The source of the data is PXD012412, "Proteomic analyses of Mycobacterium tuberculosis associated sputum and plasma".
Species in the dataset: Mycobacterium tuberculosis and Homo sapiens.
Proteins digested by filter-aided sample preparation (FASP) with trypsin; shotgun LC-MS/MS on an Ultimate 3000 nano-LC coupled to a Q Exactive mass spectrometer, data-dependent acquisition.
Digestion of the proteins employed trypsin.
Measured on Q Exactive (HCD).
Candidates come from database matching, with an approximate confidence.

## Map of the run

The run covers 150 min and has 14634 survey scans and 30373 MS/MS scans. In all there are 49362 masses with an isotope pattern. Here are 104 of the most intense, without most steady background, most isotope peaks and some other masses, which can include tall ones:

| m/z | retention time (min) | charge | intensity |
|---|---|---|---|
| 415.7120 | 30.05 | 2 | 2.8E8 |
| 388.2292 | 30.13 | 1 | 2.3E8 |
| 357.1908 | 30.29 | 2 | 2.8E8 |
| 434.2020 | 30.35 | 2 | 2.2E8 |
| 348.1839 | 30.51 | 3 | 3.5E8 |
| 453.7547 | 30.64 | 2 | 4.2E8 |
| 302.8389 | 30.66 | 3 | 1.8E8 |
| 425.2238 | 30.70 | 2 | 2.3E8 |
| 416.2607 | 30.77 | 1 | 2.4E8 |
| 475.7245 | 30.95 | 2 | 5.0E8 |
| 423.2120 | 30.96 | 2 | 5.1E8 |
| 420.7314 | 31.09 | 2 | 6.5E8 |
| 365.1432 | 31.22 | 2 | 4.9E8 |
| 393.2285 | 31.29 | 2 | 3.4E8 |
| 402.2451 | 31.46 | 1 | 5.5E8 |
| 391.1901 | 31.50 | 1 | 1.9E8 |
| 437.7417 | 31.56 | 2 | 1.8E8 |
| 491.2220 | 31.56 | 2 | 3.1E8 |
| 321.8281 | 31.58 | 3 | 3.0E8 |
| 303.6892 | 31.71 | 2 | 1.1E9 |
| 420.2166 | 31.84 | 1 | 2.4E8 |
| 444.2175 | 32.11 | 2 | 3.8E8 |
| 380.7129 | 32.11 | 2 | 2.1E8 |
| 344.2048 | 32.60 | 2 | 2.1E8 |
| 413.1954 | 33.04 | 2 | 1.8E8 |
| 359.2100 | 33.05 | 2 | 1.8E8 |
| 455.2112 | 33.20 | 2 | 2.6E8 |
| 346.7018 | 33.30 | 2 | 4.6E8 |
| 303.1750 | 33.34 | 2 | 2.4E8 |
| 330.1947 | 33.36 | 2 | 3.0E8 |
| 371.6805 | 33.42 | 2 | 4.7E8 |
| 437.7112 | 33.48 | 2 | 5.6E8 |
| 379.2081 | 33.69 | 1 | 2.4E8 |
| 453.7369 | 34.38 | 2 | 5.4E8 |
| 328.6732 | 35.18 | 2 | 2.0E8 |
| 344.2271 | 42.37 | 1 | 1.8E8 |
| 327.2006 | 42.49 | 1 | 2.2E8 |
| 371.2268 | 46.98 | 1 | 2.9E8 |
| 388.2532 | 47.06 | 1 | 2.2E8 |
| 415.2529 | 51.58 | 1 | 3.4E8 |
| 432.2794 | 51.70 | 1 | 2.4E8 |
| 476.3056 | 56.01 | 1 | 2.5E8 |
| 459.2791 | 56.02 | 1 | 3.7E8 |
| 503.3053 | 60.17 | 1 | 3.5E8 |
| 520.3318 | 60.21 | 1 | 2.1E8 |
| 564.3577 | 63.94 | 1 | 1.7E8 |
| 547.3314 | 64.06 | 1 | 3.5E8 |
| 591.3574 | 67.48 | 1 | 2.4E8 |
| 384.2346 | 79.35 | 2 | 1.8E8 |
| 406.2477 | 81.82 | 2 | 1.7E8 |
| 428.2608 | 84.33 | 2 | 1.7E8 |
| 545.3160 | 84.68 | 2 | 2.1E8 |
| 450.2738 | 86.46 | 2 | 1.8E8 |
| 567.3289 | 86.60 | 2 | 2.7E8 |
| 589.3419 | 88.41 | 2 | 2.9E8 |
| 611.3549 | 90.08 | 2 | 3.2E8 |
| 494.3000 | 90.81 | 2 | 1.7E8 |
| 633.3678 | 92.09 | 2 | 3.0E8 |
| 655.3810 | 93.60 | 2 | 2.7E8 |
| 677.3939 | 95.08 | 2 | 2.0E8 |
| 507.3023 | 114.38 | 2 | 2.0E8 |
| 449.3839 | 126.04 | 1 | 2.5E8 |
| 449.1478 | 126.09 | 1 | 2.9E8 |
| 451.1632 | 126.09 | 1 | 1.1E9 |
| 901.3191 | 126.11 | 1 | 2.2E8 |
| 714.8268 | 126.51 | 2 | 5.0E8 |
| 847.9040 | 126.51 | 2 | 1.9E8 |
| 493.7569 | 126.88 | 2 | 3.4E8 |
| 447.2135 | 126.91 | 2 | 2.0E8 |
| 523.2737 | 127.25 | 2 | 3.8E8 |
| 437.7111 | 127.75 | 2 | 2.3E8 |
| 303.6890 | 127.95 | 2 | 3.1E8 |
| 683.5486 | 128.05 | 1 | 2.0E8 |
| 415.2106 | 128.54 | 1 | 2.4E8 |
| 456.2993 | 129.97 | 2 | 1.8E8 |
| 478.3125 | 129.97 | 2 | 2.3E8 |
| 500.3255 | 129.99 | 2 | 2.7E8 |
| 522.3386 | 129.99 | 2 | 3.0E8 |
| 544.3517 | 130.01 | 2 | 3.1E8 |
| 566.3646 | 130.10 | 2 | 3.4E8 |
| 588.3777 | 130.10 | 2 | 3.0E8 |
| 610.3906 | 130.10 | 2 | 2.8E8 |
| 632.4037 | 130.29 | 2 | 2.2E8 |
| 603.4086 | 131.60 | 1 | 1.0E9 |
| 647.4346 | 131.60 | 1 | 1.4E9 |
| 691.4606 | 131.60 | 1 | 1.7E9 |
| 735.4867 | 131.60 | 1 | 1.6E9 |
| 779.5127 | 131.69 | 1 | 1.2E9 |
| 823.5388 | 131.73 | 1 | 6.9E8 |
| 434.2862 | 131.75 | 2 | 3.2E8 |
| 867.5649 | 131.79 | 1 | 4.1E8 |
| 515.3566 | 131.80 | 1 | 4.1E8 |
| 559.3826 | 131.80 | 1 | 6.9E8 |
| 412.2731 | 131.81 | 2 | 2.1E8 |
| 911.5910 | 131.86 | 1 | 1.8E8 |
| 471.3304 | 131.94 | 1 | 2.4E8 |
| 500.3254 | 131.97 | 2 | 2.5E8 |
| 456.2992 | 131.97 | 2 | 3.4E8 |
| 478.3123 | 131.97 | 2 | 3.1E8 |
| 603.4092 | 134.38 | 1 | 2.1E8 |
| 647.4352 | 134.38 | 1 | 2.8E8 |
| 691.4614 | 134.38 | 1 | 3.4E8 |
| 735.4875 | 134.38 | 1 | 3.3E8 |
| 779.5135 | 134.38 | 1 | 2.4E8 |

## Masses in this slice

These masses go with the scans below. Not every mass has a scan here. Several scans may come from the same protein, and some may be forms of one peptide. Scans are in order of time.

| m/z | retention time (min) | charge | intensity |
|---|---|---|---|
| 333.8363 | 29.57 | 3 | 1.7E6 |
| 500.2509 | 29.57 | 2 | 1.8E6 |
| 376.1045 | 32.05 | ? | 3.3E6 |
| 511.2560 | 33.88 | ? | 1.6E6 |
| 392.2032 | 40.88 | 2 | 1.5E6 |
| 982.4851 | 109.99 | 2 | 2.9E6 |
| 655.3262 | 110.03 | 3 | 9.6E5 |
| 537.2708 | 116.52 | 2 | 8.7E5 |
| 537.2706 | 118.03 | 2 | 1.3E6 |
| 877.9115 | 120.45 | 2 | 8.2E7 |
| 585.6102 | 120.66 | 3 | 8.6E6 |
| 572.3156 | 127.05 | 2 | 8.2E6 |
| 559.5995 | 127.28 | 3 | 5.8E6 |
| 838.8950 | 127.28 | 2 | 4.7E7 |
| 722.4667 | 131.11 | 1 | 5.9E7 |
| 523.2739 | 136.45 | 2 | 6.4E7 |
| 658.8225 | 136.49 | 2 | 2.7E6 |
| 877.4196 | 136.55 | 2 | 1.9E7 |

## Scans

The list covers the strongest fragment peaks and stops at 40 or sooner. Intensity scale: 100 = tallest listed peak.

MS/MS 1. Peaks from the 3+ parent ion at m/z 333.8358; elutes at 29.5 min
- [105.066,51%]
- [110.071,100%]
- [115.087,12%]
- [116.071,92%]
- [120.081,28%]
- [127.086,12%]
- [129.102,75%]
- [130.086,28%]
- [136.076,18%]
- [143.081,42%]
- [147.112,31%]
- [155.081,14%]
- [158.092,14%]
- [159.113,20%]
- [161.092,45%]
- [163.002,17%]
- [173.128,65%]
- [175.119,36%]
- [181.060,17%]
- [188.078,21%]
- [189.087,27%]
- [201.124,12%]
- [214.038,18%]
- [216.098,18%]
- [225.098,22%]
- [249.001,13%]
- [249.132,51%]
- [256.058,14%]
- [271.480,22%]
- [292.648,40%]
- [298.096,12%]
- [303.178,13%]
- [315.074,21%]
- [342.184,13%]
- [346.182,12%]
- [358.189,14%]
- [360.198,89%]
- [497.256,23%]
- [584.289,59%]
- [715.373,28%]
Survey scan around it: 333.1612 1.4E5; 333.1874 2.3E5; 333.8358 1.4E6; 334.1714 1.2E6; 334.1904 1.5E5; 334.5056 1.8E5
First choice: SQTVSHGGAR
Confidence: confident
Protein: Cornulin (CRNN, Q9UBG3)
Ions assigned:
Imm-H: 110.071
y1-NH3: 158.092
y1: 175.119
b2: 216.098
y5 2+: 249.132
y6 2+: 292.648
y3: 303.178
y7 2+: 342.184
y4: 360.198
y5: 497.256
y6: 584.289

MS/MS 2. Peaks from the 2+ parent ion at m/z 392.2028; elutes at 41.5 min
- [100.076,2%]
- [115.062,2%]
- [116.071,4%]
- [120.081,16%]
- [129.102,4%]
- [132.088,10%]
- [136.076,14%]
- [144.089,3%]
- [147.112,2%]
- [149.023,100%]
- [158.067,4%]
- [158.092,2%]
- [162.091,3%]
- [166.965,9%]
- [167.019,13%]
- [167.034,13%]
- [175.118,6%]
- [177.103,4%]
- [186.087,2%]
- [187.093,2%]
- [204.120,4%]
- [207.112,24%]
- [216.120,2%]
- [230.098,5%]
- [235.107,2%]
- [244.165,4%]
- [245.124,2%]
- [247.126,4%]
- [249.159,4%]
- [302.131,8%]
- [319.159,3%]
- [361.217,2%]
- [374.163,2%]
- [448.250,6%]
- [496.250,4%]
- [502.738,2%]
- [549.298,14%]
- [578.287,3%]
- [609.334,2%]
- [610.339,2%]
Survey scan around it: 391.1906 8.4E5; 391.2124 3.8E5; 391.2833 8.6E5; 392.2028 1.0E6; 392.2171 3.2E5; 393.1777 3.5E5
First choice: SFTSVSR
Confidence: leaning
Protein: Keratin, type II cytoskeletal 5 (KRT5, P13647) (or a close relative), a common contaminant, if the peptide is right
Ions assigned:
Imm-F: 120.081
y1-NH3: 158.092
y1: 175.118
a2: 207.112
b2: 235.107
y2-NH3: 245.124
y3: 361.217
y4: 448.250
y5: 549.298

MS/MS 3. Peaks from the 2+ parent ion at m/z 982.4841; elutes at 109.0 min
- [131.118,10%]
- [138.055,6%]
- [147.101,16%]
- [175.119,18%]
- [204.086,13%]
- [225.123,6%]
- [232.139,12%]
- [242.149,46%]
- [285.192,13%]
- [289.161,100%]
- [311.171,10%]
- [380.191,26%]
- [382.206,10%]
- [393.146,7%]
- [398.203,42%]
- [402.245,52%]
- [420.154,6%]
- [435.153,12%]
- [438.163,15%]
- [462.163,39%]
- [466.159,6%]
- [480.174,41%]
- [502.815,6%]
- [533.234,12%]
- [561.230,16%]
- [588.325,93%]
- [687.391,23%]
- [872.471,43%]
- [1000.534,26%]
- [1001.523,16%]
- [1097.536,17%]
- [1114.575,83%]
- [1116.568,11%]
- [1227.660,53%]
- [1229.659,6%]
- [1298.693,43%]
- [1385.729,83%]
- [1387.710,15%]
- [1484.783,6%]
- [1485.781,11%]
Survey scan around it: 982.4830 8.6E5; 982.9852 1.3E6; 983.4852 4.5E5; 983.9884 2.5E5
First choice: IQC[Trioxidation]SVSALNQGQVWIGGR
Confidence: fairly confident
Protein: Bone marrow proteoglycan (PRG2, P13727)
Ions assigned:
y1: 175.119
b2-NH3: 225.123
y2: 232.139
b2: 242.149
y3: 289.161
b3: 393.146
y4: 402.245
b4-H2O: 462.163
int(QC[Trioxidation]SV): 466.159
b4: 480.174
b5-H2O: 561.230
y5: 588.325
y6: 687.391
y8: 872.471
y9: 1000.534
y10-NH3: 1097.536
y10: 1114.575
y11: 1227.660
y12: 1298.693
y13: 1385.729
y14: 1484.783
y14 isotope: 1485.781

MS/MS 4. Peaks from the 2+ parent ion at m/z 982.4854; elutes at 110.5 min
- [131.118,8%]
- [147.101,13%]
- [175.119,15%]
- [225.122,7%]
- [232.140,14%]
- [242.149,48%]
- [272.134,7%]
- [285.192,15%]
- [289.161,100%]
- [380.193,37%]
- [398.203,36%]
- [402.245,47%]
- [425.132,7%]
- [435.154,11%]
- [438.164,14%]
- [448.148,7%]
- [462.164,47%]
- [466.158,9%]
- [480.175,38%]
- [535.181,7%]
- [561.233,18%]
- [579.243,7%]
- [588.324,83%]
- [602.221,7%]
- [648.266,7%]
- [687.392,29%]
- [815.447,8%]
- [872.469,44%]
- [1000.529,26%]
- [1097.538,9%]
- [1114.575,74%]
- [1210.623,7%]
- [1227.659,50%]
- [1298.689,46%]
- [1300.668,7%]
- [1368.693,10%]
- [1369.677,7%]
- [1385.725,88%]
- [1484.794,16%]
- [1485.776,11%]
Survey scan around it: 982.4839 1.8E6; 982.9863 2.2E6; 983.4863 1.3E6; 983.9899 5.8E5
Same precursor as scan 3. The peaks in common include scan 3's y6, y8, y9, y10, y11, y12, y13 and y14.
First choice: IQC[Trioxidation]SVSALNQGQVWIGGR
Confidence: fairly confident
Protein: Bone marrow proteoglycan (PRG2, P13727)
Ions assigned:
y1: 175.119
b2-NH3: 225.122
y2: 232.140
b2: 242.149
y3-NH3: 272.134
y3: 289.161
y4: 402.245
int(C[Trioxidation]SVS): 425.132
b4-H2O: 462.164
int(QC[Trioxidation]SV): 466.158
b4: 480.175
b5-H2O: 561.233
b5: 579.243
y5: 588.324
b6-H2O: 648.266
y6: 687.392
y7: 815.447
y8: 872.469
y9: 1000.529
y10-NH3: 1097.538
y10: 1114.575
y11-NH3: 1210.623
y11: 1227.659
y12: 1298.689
y13-NH3: 1368.693
y13: 1385.725
y14: 1484.794

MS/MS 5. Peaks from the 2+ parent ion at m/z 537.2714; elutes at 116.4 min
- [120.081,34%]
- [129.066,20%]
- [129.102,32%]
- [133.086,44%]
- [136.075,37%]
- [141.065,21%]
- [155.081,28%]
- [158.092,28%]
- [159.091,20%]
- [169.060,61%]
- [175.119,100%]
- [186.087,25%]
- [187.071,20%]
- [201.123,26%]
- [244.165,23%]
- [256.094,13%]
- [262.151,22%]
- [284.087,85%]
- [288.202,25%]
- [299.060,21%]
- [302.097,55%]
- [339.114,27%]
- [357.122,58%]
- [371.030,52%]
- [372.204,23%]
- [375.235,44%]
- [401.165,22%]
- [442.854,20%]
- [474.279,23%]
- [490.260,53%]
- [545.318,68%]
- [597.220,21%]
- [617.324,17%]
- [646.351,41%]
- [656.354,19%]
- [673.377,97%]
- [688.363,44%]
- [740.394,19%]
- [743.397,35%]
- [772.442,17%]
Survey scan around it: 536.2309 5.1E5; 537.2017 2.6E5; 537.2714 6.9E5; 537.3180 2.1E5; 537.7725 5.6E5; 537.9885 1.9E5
First choice: [Formyl]-GTDVQAWIR
Confidence: fairly confident
Protein: Lysozyme C (LYZ, P00698, Gallus gallus), a common contaminant
Ions assigned:
y1-NH3: 158.092
Imm-W: 159.091
b2-H2O: 169.060
y1: 175.119
b2: 187.071
b3-H2O: 284.087
y2: 288.202
b3: 302.097
b4: 401.165
y3: 474.279
y4: 545.318
y5-NH3: 656.354
y5: 673.377
y6: 772.442

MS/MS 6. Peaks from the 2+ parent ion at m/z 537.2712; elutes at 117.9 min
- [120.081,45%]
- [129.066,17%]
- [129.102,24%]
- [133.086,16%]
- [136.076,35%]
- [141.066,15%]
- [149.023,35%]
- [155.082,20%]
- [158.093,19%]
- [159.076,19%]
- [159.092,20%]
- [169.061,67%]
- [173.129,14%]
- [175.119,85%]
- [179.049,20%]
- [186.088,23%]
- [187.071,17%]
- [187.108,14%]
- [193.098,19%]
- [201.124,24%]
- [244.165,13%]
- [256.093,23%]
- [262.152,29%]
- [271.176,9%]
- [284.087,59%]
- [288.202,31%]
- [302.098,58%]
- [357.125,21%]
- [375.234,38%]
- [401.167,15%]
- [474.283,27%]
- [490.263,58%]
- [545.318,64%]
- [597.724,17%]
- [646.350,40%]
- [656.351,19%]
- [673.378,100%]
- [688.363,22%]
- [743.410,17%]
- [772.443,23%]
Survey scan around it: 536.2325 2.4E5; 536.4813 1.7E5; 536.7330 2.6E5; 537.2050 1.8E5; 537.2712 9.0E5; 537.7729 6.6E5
Same precursor as scan 5, but 2 min later. The peaks in common include that scan's b3, b4, y1, y2, y3, y4, y5 and y6.
First choice: [Formyl]-GTDVQAWIR
Confidence: fairly confident
Protein: Lysozyme C (LYZ, P00698, Gallus gallus), a common contaminant
Ions assigned:
y1-NH3: 158.093
a2: 159.076
Imm-W: 159.092
b2-H2O: 169.061
y1: 175.119
b2: 187.071
y2-NH3: 271.176
b3-H2O: 284.087
y2: 288.202
b3: 302.098
b4: 401.167
y3: 474.283
y4: 545.318
y5-NH3: 656.351
y5: 673.378
y6: 772.443

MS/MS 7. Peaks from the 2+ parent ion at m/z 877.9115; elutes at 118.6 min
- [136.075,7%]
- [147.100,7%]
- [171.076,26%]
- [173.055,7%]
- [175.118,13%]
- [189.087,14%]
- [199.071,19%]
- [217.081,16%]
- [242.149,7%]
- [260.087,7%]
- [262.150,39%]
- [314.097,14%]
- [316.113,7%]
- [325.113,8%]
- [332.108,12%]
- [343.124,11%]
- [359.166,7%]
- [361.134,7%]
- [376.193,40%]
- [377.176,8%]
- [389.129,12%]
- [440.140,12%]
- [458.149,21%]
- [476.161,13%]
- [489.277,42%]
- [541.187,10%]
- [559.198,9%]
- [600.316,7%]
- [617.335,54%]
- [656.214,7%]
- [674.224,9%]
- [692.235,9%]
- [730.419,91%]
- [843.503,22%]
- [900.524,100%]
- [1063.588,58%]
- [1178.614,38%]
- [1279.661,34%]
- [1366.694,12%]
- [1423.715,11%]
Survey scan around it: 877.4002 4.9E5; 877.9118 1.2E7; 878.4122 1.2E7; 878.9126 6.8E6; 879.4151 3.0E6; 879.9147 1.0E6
First choice: N[Deamidated]TDGSTDYGILQINSR
Confidence: confident
Protein: Lysozyme C (LYZ, P00698, Gallus gallus), a common contaminant
Ions assigned:
Imm-Y: 136.075
int(DG): 173.055
y1: 175.118
a2: 189.087
b2-H2O: 199.071
b2: 217.081
int(LQ): 242.149
int(DGS): 260.087
y2: 262.150
b3-H2O: 314.097
b3: 332.108
y3-NH3: 359.166
a4: 361.134
y3: 376.193
b4: 389.129
b5-H2O: 458.149
b5: 476.161
y4: 489.277
b6-H2O: 559.198
y5: 617.335
b7-H2O: 674.224
b7: 692.235
y6: 730.419
y7: 843.503
y8: 900.524
y9: 1063.588
y10: 1178.614
y11: 1279.661
y12: 1366.694
y13: 1423.715

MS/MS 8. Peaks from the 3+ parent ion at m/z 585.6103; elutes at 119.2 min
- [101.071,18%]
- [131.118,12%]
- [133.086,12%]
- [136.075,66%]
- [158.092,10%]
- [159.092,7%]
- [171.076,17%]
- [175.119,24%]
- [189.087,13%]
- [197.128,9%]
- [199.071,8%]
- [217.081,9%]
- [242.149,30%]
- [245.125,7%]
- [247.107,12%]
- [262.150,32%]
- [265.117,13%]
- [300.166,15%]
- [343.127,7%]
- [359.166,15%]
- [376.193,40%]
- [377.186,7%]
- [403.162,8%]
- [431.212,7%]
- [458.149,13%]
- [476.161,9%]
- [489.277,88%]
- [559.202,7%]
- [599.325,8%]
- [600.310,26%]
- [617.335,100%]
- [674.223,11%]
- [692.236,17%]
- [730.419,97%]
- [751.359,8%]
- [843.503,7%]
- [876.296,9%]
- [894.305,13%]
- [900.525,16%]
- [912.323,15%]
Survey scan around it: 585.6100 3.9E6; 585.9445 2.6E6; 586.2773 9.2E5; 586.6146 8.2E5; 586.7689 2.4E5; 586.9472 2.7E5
The same neutral mass as scan 7, at another charge. Shared peaks include that scan's y1, y2, y3, y4, y5, y6, y7 and y8.
First choice: N[Deamidated]TDGSTDYGILQINSR
Confidence: confident
Protein: Lysozyme C (LYZ, P00698, Gallus gallus), a common contaminant
Ions assigned:
Imm-Q: 101.071
Imm-Y: 136.075
y1-NH3: 158.092
y1: 175.119
a2: 189.087
b2-H2O: 199.071
b2: 217.081
int(LQ): 242.149
y2-NH3: 245.125
y2: 262.150
y5-H2O 2+: 300.166
y3-NH3: 359.166
y3: 376.193
b5-H2O: 458.149
b5: 476.161
y4: 489.277
b6-H2O: 559.202
y5-H2O: 599.325
y5-NH3: 600.310
y5: 617.335
b7-H2O: 674.223
b7: 692.236
y6: 730.419
y7: 843.503
b9-H2O: 894.305
y8: 900.525
b9: 912.323

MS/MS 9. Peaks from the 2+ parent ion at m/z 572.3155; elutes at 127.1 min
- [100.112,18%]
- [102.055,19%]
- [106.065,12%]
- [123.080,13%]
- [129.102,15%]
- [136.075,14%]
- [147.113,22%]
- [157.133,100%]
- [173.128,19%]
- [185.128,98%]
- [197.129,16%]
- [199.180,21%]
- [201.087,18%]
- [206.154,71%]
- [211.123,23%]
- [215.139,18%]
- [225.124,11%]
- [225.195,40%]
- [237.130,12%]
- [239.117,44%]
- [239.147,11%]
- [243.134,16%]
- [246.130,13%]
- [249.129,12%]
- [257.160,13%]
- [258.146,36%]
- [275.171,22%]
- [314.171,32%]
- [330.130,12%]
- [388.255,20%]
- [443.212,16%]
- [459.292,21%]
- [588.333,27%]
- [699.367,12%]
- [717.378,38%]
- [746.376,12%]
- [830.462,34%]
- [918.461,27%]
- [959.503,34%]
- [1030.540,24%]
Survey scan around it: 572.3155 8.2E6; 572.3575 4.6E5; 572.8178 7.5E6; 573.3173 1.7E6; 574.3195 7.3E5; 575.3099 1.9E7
First choice: LAELEEALQK
Confidence: confident
Protein: Keratin, type II cytoskeletal 5 (KRT5, P13647) (or a close relative), a common contaminant
Ions assigned:
Imm-E: 102.055
y1-H2O: 129.102
y1: 147.113
a2: 157.133
b2: 185.128
int(AE): 201.087
int(EL-CO): 215.139
int(EL-H2O): 225.124
int(EL): 243.134
y2-H2O: 257.160
y2-NH3: 258.146
y2: 275.171
b3: 314.171
int(EEA): 330.130
y3: 388.255
int(AELE): 443.212
y4: 459.292
y5: 588.333
y6-H2O: 699.367
y6: 717.378
y7: 830.462
y8: 959.503
y9: 1030.540

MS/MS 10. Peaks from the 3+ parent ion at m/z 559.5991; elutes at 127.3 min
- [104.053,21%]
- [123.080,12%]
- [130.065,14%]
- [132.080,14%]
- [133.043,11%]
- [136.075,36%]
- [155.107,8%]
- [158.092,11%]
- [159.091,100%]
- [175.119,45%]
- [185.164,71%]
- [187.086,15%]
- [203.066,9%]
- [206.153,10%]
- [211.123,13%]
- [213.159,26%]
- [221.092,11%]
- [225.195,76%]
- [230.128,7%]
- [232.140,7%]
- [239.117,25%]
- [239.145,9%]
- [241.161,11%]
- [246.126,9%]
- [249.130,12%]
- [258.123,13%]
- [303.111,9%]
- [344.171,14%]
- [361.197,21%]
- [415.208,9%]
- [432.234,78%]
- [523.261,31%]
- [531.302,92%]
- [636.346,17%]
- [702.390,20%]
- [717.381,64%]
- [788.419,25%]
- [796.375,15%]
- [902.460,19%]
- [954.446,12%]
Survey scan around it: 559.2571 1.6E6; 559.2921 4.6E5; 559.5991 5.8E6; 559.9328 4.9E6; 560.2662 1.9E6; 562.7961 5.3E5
First choice: IVSDGN[Deamidated]GMNAWVAWR
Confidence: fairly confident
Protein: Lysozyme C (LYZ, P00698, Gallus gallus), a common contaminant
Ions assigned:
Imm-M: 104.053
y1-NH3: 158.092
Imm-W: 159.091
y1: 175.119
a2: 185.164
int(SD): 203.066
b2: 213.159
int(AW-CO): 230.128
int(AW): 258.123
int(GMN): 303.111
y2-NH3: 344.171
y2: 361.197
y3-NH3: 415.208
y3: 432.234
y4: 531.302
y5: 717.381
y6: 788.419
y7: 902.460

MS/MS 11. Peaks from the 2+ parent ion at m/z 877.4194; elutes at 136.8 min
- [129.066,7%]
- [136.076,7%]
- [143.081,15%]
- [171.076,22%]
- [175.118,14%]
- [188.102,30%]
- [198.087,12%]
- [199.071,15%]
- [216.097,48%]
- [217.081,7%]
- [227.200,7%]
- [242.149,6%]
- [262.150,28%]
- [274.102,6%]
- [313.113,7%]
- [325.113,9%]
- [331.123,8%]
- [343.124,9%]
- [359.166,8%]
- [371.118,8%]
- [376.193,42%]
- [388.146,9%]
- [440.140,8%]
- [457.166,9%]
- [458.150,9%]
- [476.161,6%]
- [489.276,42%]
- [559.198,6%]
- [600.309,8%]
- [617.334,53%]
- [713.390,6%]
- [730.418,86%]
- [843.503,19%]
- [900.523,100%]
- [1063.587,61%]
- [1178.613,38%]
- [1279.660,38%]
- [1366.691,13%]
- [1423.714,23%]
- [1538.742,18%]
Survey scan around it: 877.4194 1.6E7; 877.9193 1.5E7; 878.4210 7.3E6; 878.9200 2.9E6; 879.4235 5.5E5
Against scan 7, this peptide measures about 0.98 Da lighter. Shared peaks include scan 7's y6, y7, y8, y9, y10, y11, y12 and y13. Shifted by that mass: scan 7's b2 to 216.097, b3 to 331.123, b4 to 388.146.
First choice: NTDGSTDYGILQINSR
Confidence: confident
Protein: Lysozyme C (LYZ, P00698, Gallus gallus), a common contaminant
Ions assigned:
Imm-Y: 136.076
y1: 175.118
a2: 188.102
b2-H2O: 198.087
b2-NH3: 199.071
b2: 216.097
int(TD): 217.081
int(LQ): 242.149
y2: 262.150
int(TDG): 274.102
b3-H2O: 313.113
b3: 331.123
y3-NH3: 359.166
b4-NH3: 371.118
y3: 376.193
b4: 388.146
b5-H2O: 457.166
b5-NH3: 458.150
y4: 489.276
b6-NH3: 559.198
y5-NH3: 600.309
y5: 617.334
y6-NH3: 713.390
y6: 730.418
y7: 843.503
y8: 900.523
y9: 1063.587
y10: 1178.613
y11: 1279.660
y12: 1366.691
y13: 1423.714
y14: 1538.742

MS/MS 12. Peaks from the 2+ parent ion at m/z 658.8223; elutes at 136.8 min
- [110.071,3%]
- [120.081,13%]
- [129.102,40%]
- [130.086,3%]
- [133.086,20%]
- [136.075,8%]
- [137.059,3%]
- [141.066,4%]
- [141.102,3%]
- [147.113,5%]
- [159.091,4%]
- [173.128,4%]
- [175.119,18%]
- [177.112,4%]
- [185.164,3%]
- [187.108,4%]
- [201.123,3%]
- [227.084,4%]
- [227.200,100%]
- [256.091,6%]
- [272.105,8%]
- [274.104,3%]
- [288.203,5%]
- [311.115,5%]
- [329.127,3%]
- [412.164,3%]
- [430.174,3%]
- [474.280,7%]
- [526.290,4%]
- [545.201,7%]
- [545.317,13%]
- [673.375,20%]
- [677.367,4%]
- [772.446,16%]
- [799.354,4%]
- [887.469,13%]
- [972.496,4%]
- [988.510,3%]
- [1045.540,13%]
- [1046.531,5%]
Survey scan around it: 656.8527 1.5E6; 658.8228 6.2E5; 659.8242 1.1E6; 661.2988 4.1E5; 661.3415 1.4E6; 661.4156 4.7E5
Relative to scan 5, this peptide measures about 243.10 Da heavier. Shared peaks include scan 5's y1, y2, y3, y4, y5 and y6. Moved by the same mass: scan 5's b2 to 430.174 (b4 here), b3 to 545.201 (b5 here).
First choice: C[Pyro-carbamidomethyl]KGTDVQAWIR
Confidence: leaning
Protein: Lysozyme C (LYZ, P00698, Gallus gallus), a common contaminant, if the peptide is right
Ions assigned:
Imm-W: 159.091
y1: 175.119
int(GTD-H2O): 256.091
b2: 272.105
int(GTD): 274.104
y2: 288.203
b3-H2O: 311.115
b3: 329.127
b4-H2O: 412.164
b4: 430.174
y3: 474.280
b5: 545.201
y4: 545.317
y5: 673.375
y6: 772.446
y7: 887.469
y8: 988.510
y9: 1045.540

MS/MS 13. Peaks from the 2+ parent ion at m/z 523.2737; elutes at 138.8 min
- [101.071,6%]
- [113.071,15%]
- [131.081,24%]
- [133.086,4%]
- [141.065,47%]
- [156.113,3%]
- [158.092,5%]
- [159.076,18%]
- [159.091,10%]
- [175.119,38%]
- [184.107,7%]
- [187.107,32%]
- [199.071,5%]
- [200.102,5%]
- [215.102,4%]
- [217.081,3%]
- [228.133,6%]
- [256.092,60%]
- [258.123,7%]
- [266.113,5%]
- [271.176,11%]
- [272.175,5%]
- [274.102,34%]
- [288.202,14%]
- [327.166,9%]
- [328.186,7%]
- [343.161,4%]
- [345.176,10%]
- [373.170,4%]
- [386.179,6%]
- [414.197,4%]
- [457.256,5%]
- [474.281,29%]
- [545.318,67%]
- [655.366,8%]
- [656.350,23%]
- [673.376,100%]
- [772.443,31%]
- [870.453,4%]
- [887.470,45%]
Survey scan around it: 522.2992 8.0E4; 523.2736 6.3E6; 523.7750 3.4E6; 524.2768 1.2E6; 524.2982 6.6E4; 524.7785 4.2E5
Relative to scan 6, this peptide measures about 28.00 Da lighter. Recurring here: that scan's y1, y2, y3, y4, y5 and y6. Moved by the same mass: that scan's b2 to 159.076, b3 to 274.102, b4 to 373.170.
First choice: GTDVQAWIR
Confidence: confident
Protein: Lysozyme C (LYZ, P00698, Gallus gallus), a common contaminant
Ions assigned:
Imm-Q: 101.071
a2: 131.081
b2-H2O: 141.065
y1-NH3: 158.092
b2: 159.076
Imm-W: 159.091
y1: 175.119
int(DV-CO): 187.107
int(TD-H2O): 199.071
int(QA): 200.102
int(DV): 215.102
int(TD): 217.081
int(VQ): 228.133
b3-H2O: 256.092
int(AW): 258.123
y2-NH3: 271.176
b3: 274.102
y2: 288.202
int(DVQ): 343.161
a4: 345.176
b4: 373.170
int(QAW): 386.179
int(DVQA): 414.197
y3-NH3: 457.256
y3: 474.281
y4: 545.318
y5-NH3: 656.350
y5: 673.376
y6: 772.443
y7: 887.470

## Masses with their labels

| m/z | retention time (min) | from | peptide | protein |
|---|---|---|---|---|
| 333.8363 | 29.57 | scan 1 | SQTVSHGGAR | CRNN |
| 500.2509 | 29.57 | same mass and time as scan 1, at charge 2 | SQTVSHGGAR | CRNN |
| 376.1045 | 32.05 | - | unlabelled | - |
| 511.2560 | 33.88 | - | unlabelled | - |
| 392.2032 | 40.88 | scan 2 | SFTSVSR (uncertain) | KRT5 (or a close relative), a contaminant, if the peptide is right |
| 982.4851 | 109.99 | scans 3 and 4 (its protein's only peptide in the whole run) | IQC[Trioxidation]SVSALNQGQVWIGGR | PRG2 (rests on one peptide) |
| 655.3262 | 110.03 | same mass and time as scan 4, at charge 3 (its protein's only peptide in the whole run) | IQC[Trioxidation]SVSALNQGQVWIGGR | PRG2 (rests on one peptide) |
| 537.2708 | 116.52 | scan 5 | [Formyl]-GTDVQAWIR | LYZ of Gallus gallus, a contaminant |
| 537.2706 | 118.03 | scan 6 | [Formyl]-GTDVQAWIR | LYZ of Gallus gallus, a contaminant |
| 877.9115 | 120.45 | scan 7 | N[Deamidated]TDGSTDYGILQINSR | LYZ of Gallus gallus, a contaminant |
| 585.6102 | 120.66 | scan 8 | N[Deamidated]TDGSTDYGILQINSR | LYZ of Gallus gallus, a contaminant |
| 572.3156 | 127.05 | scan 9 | LAELEEALQK | KRT5 (or a close relative), a contaminant |
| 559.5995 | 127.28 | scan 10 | IVSDGN[Deamidated]GMNAWVAWR | LYZ of Gallus gallus, a contaminant |
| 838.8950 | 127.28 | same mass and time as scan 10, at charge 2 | IVSDGN[Deamidated]GMNAWVAWR | LYZ of Gallus gallus, a contaminant |
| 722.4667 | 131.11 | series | likely an ethoxylated polymer, one of a series 44.026 Da apart in neutral mass | - |
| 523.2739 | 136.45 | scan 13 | GTDVQAWIR | LYZ of Gallus gallus, a contaminant |
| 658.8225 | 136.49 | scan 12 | C[Pyro-carbamidomethyl]KGTDVQAWIR (uncertain) | LYZ of Gallus gallus, a contaminant, if the peptide is right |
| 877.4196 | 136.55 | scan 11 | NTDGSTDYGILQINSR | LYZ of Gallus gallus, a contaminant |

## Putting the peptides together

- Scans 5, 6, 7, 8, 10, 11 and 13: 3 peptides of Lysozyme C (LYZ, P00698, Gallus gallus), a common contaminant. These scans cover residues 64-79, 116-130 and 135-143 of its 147 residues. Scan 12 may belong here too.